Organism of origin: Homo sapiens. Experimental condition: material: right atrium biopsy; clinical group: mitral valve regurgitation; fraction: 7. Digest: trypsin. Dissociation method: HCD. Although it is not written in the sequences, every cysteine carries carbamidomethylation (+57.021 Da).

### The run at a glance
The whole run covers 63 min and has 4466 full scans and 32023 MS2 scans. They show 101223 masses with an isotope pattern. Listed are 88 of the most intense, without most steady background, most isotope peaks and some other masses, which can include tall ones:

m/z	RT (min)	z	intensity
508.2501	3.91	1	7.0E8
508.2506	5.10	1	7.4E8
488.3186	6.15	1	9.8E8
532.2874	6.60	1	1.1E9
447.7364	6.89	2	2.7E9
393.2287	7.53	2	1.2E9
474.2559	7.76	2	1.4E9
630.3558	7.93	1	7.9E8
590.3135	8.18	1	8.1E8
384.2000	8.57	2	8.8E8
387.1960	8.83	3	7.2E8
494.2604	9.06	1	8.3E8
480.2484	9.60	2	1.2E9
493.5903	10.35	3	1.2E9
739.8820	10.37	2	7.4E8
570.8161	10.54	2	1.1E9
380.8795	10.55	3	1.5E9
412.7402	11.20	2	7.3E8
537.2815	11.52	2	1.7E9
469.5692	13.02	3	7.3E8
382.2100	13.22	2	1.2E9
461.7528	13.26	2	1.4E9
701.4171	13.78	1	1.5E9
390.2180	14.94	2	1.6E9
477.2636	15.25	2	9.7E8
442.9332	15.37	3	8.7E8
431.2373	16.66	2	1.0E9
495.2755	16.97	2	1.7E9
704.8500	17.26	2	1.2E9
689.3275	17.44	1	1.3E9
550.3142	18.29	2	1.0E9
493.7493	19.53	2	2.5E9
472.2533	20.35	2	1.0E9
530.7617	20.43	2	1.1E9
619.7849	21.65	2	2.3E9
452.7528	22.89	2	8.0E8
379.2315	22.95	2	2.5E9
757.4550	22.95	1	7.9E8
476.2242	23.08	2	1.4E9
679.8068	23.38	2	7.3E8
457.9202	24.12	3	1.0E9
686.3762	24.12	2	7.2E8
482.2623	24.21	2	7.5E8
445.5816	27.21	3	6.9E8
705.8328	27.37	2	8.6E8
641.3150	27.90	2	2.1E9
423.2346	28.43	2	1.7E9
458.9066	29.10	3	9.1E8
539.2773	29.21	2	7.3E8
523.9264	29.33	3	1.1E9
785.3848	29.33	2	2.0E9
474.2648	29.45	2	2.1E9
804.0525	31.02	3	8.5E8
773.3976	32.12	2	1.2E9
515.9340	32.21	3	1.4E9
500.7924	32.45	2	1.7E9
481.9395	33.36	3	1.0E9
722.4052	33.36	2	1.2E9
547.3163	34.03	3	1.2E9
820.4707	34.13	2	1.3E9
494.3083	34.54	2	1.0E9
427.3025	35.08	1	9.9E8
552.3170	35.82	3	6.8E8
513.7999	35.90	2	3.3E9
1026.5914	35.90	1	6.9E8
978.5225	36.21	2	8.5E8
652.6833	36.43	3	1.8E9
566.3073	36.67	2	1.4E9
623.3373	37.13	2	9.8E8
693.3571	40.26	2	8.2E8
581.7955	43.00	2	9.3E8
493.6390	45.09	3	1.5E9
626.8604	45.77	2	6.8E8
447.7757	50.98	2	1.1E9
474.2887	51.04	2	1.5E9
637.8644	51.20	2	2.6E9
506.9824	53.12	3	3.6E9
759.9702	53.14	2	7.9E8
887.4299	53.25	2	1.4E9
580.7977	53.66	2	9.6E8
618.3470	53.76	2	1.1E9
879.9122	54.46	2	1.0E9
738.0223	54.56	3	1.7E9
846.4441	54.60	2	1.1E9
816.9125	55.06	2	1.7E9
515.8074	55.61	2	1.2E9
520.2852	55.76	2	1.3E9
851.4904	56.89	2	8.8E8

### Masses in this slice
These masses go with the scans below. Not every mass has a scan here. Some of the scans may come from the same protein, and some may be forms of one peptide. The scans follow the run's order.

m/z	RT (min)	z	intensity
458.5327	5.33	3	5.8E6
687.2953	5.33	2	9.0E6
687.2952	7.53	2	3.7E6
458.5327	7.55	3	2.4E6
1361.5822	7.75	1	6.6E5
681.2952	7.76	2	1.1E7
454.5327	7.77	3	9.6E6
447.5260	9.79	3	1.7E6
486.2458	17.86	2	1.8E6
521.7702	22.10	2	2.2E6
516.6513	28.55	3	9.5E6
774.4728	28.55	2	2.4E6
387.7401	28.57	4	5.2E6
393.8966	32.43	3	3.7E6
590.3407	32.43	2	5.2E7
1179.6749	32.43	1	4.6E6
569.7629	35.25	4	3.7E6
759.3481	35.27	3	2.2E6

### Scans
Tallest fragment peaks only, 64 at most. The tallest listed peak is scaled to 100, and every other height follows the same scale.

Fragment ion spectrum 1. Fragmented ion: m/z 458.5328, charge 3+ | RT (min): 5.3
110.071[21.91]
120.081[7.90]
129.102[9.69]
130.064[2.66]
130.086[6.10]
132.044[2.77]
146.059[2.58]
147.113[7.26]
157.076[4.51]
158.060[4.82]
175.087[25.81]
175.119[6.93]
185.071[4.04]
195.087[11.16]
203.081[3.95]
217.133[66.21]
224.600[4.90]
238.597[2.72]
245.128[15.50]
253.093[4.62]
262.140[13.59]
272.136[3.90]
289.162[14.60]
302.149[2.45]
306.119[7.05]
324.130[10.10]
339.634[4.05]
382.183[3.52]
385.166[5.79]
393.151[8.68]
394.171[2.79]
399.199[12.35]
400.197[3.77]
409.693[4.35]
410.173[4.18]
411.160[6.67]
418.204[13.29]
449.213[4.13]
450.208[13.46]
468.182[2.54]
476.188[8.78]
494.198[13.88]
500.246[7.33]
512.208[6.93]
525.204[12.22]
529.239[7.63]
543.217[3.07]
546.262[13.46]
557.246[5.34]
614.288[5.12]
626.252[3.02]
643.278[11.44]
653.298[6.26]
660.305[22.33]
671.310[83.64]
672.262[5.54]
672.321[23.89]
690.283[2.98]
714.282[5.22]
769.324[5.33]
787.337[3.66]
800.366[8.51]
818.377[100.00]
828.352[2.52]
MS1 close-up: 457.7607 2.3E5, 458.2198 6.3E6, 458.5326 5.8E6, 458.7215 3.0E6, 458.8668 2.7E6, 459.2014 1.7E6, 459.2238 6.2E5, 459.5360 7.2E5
Candidate sequences:
  HGESTW[Oxidation]NQENR, 90%
Fragment matches:
mz,ion
110.071,H immonium
175.119,y1
195.087,b2
272.136,y2-17
289.162,y2
306.119,b3-18
324.130,b3
393.151,b4-18
400.197,y3-18
411.160,b4
418.204,y3
494.198,b5-18
512.208,b5
529.239,y4-17
543.217,b9^2+
546.262,y4
643.278,y5-17
660.305,y5
714.282,b6

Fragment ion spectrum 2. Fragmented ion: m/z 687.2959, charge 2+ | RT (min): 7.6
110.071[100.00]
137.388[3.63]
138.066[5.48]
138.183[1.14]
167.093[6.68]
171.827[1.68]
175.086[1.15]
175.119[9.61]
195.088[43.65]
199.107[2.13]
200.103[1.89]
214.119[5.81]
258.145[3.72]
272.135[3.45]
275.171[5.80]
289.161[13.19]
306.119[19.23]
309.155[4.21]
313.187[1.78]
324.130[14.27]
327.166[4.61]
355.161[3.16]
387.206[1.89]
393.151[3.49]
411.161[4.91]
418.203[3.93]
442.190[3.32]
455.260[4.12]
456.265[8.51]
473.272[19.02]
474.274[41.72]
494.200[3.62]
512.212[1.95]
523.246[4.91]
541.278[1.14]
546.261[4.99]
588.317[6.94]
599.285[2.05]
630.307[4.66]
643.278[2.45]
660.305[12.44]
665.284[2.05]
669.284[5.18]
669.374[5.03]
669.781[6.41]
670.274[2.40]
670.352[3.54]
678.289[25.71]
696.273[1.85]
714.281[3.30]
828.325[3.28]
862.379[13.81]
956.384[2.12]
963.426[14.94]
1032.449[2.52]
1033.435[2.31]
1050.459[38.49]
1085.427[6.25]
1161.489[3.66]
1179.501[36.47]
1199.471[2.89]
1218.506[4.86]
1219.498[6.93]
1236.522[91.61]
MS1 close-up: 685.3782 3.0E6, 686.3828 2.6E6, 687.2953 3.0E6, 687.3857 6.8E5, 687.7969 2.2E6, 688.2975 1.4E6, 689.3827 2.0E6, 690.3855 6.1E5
Same neutral mass as scan 1, at another charge, but 2 min later. The peaks in common include scan 1's b4, b5, b6, y1, y2, y3, y4 and y5.
Candidate sequences:
  HGESTW[Oxidation]NQENR, 90%
Fragment matches:
mz,ion
110.071,H immonium
167.093,a2
175.119,y1
195.088,b2
272.135,y2-17
289.161,y2
306.119,b3-18
324.130,b3
393.151,b4-18
411.161,b4
418.203,y3
494.200,b5-18
512.212,b5
546.261,y4
643.278,y5-17
660.305,y5
678.289,parent-18^2+
696.273,b6-18
714.281,b6
828.325,b7
862.379,y6
956.384,b8
963.426,y7
1032.449,y8-18
1033.435,y8-17
1050.459,y8
1085.427,b9
1161.489,y9-18
1179.501,y9
1199.471,b10
1218.506,y10-18
1219.498,y10-17
1236.522,y10

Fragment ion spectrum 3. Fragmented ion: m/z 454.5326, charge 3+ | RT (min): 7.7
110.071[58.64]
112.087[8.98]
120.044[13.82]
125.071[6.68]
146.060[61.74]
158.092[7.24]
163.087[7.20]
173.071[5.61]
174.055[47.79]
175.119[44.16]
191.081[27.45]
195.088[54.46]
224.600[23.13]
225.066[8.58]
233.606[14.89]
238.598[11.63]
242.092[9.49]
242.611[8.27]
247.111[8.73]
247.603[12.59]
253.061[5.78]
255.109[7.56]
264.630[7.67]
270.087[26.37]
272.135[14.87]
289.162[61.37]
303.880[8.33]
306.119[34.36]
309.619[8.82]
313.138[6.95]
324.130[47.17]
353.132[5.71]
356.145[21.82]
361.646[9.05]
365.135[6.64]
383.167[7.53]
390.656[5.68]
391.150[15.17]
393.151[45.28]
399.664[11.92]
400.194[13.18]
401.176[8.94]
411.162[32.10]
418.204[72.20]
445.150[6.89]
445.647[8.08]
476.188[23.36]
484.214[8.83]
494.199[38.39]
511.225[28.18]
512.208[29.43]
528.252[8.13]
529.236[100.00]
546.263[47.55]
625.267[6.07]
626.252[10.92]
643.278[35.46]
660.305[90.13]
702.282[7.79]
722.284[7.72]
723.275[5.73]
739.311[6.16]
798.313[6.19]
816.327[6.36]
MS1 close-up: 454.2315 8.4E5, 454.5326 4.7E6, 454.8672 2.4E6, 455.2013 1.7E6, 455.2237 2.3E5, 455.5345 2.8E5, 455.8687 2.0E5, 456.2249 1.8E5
Against scan 1, this peptide measures about 12.00 Da lighter. Recurring here: that scan's b3, b4, b5, y1, y2, y3, y4 and y5. Shifted by that mass: scan 1's b6 to 702.282.
Candidate sequences:
  HGESTW[Trp->Kynurenin]NQENR, 90%
Fragment matches:
mz,ion
110.071,H immonium
112.087,R-17 immonium
158.092,y1-17
175.119,y1
195.088,b2
247.603,b5-18^2+
264.630,y4-18^2+
272.135,y2-17
289.162,y2
306.119,b3-18
324.130,b3
383.167,a4
393.151,b4-18
399.664,b7-18^2+
400.194,y3-18
401.176,y3-17
411.162,b4
418.204,y3
484.214,a5
494.199,b5-18
511.225,y8-17^2+
512.208,b5
528.252,y4-18
529.236,y4-17
546.263,y4
643.278,y5-17
660.305,y5
702.282,b6
798.313,b7-18
816.327,b7

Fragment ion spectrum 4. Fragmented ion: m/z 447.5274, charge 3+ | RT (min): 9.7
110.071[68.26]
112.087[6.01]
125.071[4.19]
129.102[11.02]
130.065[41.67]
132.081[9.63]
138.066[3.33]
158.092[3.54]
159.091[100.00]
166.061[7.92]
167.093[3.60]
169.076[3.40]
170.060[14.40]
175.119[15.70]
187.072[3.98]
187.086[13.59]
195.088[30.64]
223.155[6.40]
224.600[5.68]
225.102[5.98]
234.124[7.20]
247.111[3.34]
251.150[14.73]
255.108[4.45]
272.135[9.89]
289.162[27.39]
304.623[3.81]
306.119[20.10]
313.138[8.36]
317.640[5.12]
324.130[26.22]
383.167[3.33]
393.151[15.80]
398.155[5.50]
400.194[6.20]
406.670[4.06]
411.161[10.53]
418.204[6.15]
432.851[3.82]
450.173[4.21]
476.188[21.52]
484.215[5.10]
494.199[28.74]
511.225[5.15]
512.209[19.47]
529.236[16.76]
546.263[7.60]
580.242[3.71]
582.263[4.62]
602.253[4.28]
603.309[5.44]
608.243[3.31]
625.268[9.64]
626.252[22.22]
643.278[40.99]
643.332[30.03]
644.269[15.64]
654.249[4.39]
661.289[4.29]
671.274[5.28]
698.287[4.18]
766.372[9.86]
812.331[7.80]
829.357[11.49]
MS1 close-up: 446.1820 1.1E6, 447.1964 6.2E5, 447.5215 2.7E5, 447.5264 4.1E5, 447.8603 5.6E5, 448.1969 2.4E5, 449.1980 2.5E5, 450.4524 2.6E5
Compared with scan 3, the neutral mass is about 21.02 Da lighter. Shared peaks include that scan's b2, b3, b4, b5, y1, y2, y3 and y4.
Candidate sequences:
  HGESTWN[Ammonia-loss]QENR, 55%
  HGESTWNQ[Ammonia-loss]ENR, 20%
Fragment matches, taking the likeliest candidate:
mz,ion
110.071,H immonium
112.087,R-17 immonium
158.092,y1-17
159.091,W immonium
167.093,a2
175.119,y1
187.072,GE internal
195.088,b2
272.135,y2-17
289.162,y2
306.119,b3-18
313.138,y5-18^2+
324.130,b3
383.167,a4
393.151,b4-18
398.155,b7^2+
400.194,y3-18
406.670,y6-17^2+
411.161,b4
418.204,y3
484.215,a5
494.199,b5-18
512.209,b5
529.236,y4-17
546.263,y4
602.253,y10^2+
625.268,y5-18
626.252,y5-17
643.278,y5
698.287,b6
812.331,y6-17
829.357,y6

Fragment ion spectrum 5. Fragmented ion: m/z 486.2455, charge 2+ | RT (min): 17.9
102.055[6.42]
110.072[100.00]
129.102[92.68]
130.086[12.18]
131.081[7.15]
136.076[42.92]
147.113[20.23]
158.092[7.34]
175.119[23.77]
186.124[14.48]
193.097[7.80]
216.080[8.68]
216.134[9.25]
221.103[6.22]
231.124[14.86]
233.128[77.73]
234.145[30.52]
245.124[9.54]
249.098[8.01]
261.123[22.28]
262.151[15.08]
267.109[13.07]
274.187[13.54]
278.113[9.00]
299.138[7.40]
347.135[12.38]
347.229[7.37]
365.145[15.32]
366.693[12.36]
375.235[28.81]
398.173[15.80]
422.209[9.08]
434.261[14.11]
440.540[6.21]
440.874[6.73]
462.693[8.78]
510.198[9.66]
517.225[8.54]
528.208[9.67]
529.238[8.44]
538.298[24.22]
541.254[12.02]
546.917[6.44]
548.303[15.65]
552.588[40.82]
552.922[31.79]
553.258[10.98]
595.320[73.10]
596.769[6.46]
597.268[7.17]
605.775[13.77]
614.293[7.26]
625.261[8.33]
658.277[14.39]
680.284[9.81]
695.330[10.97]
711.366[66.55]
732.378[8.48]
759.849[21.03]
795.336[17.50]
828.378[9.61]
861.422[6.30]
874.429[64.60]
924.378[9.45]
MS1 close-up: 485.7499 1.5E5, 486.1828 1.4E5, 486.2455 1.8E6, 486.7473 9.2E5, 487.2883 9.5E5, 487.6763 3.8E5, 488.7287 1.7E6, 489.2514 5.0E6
Candidate sequences:
  PYYNSISK, 99%
Fragment matches:
mz,ion
129.102,y1-18
130.086,y1-17
136.076,Y immonium
147.113,y1
216.134,y2-18
233.128,a2
234.145,y2
261.123,b2
347.135,YNS-18 internal
347.229,y3
365.145,YNS internal
434.261,y4
528.208,YYNS internal
548.303,y5
597.268,a5
625.261,b5
711.366,y6
874.429,y7

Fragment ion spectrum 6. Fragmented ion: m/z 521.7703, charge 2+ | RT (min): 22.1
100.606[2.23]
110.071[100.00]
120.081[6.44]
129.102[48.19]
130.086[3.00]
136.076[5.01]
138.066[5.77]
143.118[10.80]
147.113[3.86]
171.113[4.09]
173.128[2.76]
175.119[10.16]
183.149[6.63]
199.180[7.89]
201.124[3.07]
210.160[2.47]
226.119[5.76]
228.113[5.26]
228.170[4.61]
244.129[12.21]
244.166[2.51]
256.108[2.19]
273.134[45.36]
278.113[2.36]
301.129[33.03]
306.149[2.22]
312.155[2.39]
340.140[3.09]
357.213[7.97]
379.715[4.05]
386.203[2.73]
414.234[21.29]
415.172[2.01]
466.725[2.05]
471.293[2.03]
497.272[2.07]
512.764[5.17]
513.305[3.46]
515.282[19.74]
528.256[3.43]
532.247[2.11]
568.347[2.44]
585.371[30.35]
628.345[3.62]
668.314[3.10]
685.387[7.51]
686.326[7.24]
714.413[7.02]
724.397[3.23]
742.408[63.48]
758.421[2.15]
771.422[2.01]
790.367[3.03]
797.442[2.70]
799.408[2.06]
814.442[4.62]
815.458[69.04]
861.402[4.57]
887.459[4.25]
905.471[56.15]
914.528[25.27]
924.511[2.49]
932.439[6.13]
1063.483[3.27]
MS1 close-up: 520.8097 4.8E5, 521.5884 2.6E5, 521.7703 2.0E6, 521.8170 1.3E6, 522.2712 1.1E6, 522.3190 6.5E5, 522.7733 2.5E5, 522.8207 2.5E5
Candidate sequences:
  HYGGLTGLN[Ammonia-loss]K, 90%
Fragment matches:
mz,ion
110.071,H immonium
129.102,y1-18
130.086,y1-17
136.076,Y immonium
143.118,GL-28 internal
147.113,y1
171.113,GL internal
226.119,y2-18
244.129,y2
273.134,a2
278.113,YGG internal
301.129,b2
306.149,b6-18^2+
340.140,b3-18
357.213,y3
414.234,y4
415.172,b4
497.272,y5-18
512.764,parent-18^2+
515.282,y5
528.256,b5
668.314,b7-18
685.387,y7
686.326,b7
724.397,y8-18
742.408,y8
799.408,b8
887.459,y9-18
905.471,y9

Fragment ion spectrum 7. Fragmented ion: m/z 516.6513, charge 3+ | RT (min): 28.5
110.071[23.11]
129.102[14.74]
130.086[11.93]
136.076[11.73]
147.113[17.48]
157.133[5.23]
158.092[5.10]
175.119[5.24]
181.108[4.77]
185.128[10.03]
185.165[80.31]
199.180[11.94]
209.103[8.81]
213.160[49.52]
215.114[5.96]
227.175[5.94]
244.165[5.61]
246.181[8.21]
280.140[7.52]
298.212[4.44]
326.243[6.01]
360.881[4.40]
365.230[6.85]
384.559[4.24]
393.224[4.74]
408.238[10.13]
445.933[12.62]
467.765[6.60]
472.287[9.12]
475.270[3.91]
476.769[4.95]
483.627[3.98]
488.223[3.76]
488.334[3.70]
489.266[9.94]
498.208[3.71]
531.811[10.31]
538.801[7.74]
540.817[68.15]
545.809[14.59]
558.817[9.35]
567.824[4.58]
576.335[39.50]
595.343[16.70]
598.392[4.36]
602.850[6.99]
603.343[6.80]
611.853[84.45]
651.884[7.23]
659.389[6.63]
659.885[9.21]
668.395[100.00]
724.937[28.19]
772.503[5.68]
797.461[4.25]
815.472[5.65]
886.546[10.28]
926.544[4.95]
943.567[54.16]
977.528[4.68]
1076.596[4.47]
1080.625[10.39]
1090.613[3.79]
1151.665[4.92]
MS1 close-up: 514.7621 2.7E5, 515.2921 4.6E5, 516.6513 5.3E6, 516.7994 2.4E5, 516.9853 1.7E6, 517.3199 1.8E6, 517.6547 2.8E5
Candidate sequences:
  VLIAAHGNSLRGIVK, 99%
Fragment matches:
mz,ion
110.071,H immonium
129.102,y1-18
130.086,y1-17
147.113,y1
157.133,IA-28 internal
181.108,AH-28 internal
185.128,IA internal
185.165,a2
199.180,LI-28 internal
209.103,AH internal
213.160,b2
227.175,LI internal
246.181,y2
280.140,AAH internal
298.212,LIA internal
326.243,b3
393.224,IAAH internal
408.238,y12^3+
445.933,y13^3+
472.287,y9^2+
483.627,y14^3+
531.811,y10-18^2+
540.817,y10^2+
567.824,y11-17^2+
576.335,y11^2+
595.343,b12^2+
602.850,y12-18^2+
603.343,y12-17^2+
611.853,y12^2+
651.884,b13^2+
659.389,y13-18^2+
659.885,y13-17^2+
668.395,y13^2+
724.937,y14^2+
772.503,y7
886.546,y8
926.544,y9-17
943.567,y9
1080.625,y10
1151.665,y11

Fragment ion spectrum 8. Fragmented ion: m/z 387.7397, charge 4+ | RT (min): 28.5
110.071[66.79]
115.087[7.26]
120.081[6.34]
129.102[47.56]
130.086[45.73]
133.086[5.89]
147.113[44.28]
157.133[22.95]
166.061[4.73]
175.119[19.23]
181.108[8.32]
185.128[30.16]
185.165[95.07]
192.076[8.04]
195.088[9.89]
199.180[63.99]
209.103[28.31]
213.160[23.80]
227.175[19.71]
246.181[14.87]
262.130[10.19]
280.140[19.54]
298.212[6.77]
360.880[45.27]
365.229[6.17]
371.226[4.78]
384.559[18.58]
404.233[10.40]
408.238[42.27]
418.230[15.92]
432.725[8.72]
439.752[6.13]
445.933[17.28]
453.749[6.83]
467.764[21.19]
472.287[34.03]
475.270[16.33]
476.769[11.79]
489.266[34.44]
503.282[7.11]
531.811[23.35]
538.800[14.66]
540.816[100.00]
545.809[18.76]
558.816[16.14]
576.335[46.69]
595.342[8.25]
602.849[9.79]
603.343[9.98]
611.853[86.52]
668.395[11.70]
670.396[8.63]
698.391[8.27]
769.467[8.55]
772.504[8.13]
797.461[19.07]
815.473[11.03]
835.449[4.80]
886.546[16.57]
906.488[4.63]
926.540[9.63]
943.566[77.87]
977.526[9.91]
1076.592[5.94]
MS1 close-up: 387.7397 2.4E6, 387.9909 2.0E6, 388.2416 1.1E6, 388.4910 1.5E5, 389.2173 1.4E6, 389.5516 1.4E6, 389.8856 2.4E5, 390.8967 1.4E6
The same neutral mass as scan 7, at another charge and at about the same time. Recurring here: that scan's y9, y9^2+, y10^2+, y11^2+, y12^2+, y12^3+, y13^2+ and y13^3+.
Candidate sequences:
  VLIAAHGNSLRGIVK, 99%
Fragment matches:
mz,ion
110.071,H immonium
129.102,y1-18
130.086,y1-17
147.113,y1
157.133,IA-28 internal
181.108,AH-28 internal
185.128,IA internal
185.165,a2
195.088,HG internal
199.180,LI-28 internal
209.103,AH internal
213.160,b2
227.175,LI internal
246.181,y2
280.140,AAH internal
298.212,LIA internal
360.880,y10^3+
384.559,y11^3+
408.238,y12^3+
445.933,y13^3+
472.287,y9^2+
531.811,y10-18^2+
540.816,y10^2+
576.335,y11^2+
595.342,b12^2+
602.849,y12-18^2+
603.343,y12-17^2+
611.853,y12^2+
668.395,y13^2+
772.504,y7
886.546,y8
926.540,y9-17
943.566,y9

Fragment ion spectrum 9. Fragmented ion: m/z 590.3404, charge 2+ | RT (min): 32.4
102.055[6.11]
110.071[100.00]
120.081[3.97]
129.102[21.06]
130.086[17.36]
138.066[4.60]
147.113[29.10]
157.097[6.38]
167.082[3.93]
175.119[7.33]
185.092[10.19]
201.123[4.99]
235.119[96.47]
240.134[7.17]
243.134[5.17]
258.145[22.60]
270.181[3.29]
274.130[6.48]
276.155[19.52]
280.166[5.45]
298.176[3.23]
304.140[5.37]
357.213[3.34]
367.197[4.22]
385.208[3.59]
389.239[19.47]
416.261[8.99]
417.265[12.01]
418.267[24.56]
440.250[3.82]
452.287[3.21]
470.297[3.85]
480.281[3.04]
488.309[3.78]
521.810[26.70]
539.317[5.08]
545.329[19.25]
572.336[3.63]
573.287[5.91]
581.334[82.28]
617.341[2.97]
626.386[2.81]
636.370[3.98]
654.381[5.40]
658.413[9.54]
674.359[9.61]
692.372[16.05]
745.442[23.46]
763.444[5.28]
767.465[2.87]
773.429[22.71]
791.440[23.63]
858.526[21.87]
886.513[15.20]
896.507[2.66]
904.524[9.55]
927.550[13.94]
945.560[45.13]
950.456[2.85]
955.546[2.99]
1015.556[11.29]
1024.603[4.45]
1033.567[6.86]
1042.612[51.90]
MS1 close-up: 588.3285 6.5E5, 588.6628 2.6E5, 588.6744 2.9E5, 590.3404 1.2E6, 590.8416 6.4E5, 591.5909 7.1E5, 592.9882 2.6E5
Candidate sequences:
  HPSLSIGVLEK, 99%
Fragment matches:
mz,ion
102.055,E immonium
110.071,H immonium
129.102,y1-18
130.086,y1-17
147.113,y1
157.097,GV internal
167.082,PS-18 internal
185.092,PS internal
201.123,SL internal
235.119,b2
243.134,LE internal
258.145,y2-18
270.181,IGV internal
276.155,y2
280.166,PSL-18 internal
298.176,PSL internal
304.140,b3-18
357.213,SIGV internal
385.208,PSLS internal
389.239,y3
470.297,y4-18
488.309,y4
521.810,y10^2+
545.329,y5
581.334,parent-18^2+
617.341,b6-18
658.413,y6
674.359,b7-18
692.372,b7
745.442,y7
763.444,a8
773.429,b8-18
791.440,b8
858.526,y8
886.513,b9-18
904.524,b9
927.550,y9-18
945.560,y9
1015.556,b10-18
1024.603,y10-18
1033.567,b10
1042.612,y10

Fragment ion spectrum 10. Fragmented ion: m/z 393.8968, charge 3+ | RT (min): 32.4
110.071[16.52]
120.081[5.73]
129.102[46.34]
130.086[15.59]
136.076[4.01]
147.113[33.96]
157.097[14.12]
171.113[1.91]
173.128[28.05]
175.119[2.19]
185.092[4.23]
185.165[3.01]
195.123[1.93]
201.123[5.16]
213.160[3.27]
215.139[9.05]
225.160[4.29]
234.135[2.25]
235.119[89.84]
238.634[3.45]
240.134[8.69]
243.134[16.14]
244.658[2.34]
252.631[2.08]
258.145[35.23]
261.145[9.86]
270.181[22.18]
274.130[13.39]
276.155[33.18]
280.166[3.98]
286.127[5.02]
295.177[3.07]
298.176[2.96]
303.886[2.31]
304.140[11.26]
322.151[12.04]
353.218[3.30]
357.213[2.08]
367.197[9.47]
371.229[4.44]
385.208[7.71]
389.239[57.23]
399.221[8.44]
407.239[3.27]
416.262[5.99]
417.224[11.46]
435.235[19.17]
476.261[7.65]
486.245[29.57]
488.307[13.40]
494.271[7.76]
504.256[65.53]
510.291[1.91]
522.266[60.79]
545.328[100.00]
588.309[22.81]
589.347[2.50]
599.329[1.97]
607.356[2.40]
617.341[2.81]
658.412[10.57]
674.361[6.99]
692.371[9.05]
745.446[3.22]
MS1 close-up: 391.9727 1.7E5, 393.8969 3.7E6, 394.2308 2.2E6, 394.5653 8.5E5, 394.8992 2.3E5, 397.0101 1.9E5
The same neutral mass as scan 9, at another charge and at about the same time. Recurring here: scan 9's b7, y1, y2, y3, y4, y5, y6 and y7.
Candidate sequences:
  HPSLSIGVLEK, 99%
Fragment matches:
mz,ion
110.071,H immonium
129.102,y1-18
130.086,y1-17
147.113,y1
157.097,GV internal
171.113,IG internal
173.128,SL-28 internal
185.092,PS internal
185.165,VL-28 internal
195.123,y3^2+
201.123,SL internal
213.160,VL internal
215.139,LE-28 internal
235.119,b2
243.134,LE internal
244.658,y4^2+
252.631,b5-18^2+
258.145,y2-18
270.181,IGV internal
276.155,y2
280.166,PSL-18 internal
298.176,PSL internal
304.140,b3-18
322.151,b3
357.213,SIGV internal
371.229,y3-18
385.208,PSLS internal
389.239,y3
399.221,GVLE internal
407.239,a4
417.224,b4-18
435.235,b4
488.307,y4
494.271,a5
504.256,b5-18
522.266,b5
545.328,y5
617.341,b6-18
658.412,y6
674.361,b7-18
692.371,b7
745.446,y7

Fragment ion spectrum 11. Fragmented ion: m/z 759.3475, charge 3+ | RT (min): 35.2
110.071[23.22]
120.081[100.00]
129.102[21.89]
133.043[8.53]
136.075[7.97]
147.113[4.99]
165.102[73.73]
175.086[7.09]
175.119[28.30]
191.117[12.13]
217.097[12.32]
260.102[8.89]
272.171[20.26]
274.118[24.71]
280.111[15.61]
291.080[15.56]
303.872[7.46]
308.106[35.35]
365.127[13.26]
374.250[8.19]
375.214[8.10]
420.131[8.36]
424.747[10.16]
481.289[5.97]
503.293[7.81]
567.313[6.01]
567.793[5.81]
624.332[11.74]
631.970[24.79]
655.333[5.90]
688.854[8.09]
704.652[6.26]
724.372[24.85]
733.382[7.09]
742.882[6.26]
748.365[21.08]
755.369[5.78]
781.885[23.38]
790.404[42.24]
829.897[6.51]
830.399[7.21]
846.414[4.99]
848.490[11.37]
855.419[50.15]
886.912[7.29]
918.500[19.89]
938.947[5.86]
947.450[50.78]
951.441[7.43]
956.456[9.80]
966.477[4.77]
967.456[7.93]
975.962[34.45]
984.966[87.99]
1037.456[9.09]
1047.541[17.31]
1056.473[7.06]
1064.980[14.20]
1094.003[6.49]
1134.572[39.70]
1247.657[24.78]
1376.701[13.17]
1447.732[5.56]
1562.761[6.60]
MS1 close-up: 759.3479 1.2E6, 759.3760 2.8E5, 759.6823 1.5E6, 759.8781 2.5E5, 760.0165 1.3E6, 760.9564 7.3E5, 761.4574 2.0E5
Candidate sequences:
  FCGW[Oxidation]FDAELSEKGTEEAKR, 90%
Fragment matches:
mz,ion
120.081,F immonium
133.043,C(cam) immonium
175.119,y1
260.102,GW[Oxidation] internal
280.111,a2
308.106,b2
365.127,b3
374.250,y3
420.131,CGW[Oxidation] internal
503.293,y4
567.793,y10^2+
624.332,y11^2+
688.854,y12^2+
724.372,y13^2+
733.382,y6
781.885,y14^2+
790.404,y7
846.414,y15-18^2+
855.419,y15^2+
918.500,y8
947.450,y16-18^2+
956.456,y16^2+
975.962,y17-18^2+
984.966,y17^2+
1047.541,y9
1056.473,y18-17^2+
1064.980,y18^2+
1134.572,y10
1247.657,y11
1376.701,y12
1447.732,y13
1562.761,y14

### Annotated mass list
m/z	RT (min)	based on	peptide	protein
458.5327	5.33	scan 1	HGESTW[Oxidation]NQENR	PGAM2
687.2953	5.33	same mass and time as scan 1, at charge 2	HGESTW[Oxidation]NQENR	PGAM2
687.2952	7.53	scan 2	HGESTW[Oxidation]NQENR	PGAM2
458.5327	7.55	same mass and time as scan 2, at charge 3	HGESTW[Oxidation]NQENR	PGAM2
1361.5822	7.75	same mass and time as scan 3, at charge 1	HGESTW[Trp->Kynurenin]NQENR	PGAM2
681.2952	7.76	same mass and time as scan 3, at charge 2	HGESTW[Trp->Kynurenin]NQENR	PGAM2
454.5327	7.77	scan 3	HGESTW[Trp->Kynurenin]NQENR	PGAM2
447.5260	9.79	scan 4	HGESTWN[Ammonia-loss]QENR (uncertain)	PGAM2, if the peptide is right
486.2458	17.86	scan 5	PYYNSISK	PGAM2
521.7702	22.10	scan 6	HYGGLTGLN[Ammonia-loss]K	PGAM2 (or a close relative)
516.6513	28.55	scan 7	VLIAAHGNSLRGIVK	PGAM2 (or a close relative)
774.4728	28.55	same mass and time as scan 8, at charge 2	VLIAAHGNSLRGIVK	PGAM2 (or a close relative)
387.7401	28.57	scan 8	VLIAAHGNSLRGIVK	PGAM2 (or a close relative)
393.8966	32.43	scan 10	HPSLSIGVLEK	L2HGDH
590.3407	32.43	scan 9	HPSLSIGVLEK	L2HGDH
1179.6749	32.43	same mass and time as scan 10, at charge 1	HPSLSIGVLEK	L2HGDH
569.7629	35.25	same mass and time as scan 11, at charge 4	FCGW[Oxidation]FDAELSEKGTEEAKR	PGAM2
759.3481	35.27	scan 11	FCGW[Oxidation]FDAELSEKGTEEAKR	PGAM2

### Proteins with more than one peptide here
- Scans 1, 2, 3, 5, 6, 7, 8 and 11: 5 peptides of Phosphoglycerate mutase 2 (PGAM2, P15259). These scans cover residues 11-40, 91-100, 131-138 and 181-195 of its 253 residues. 2 of the peptides could also come from a close relative. Scan 4 may belong here too.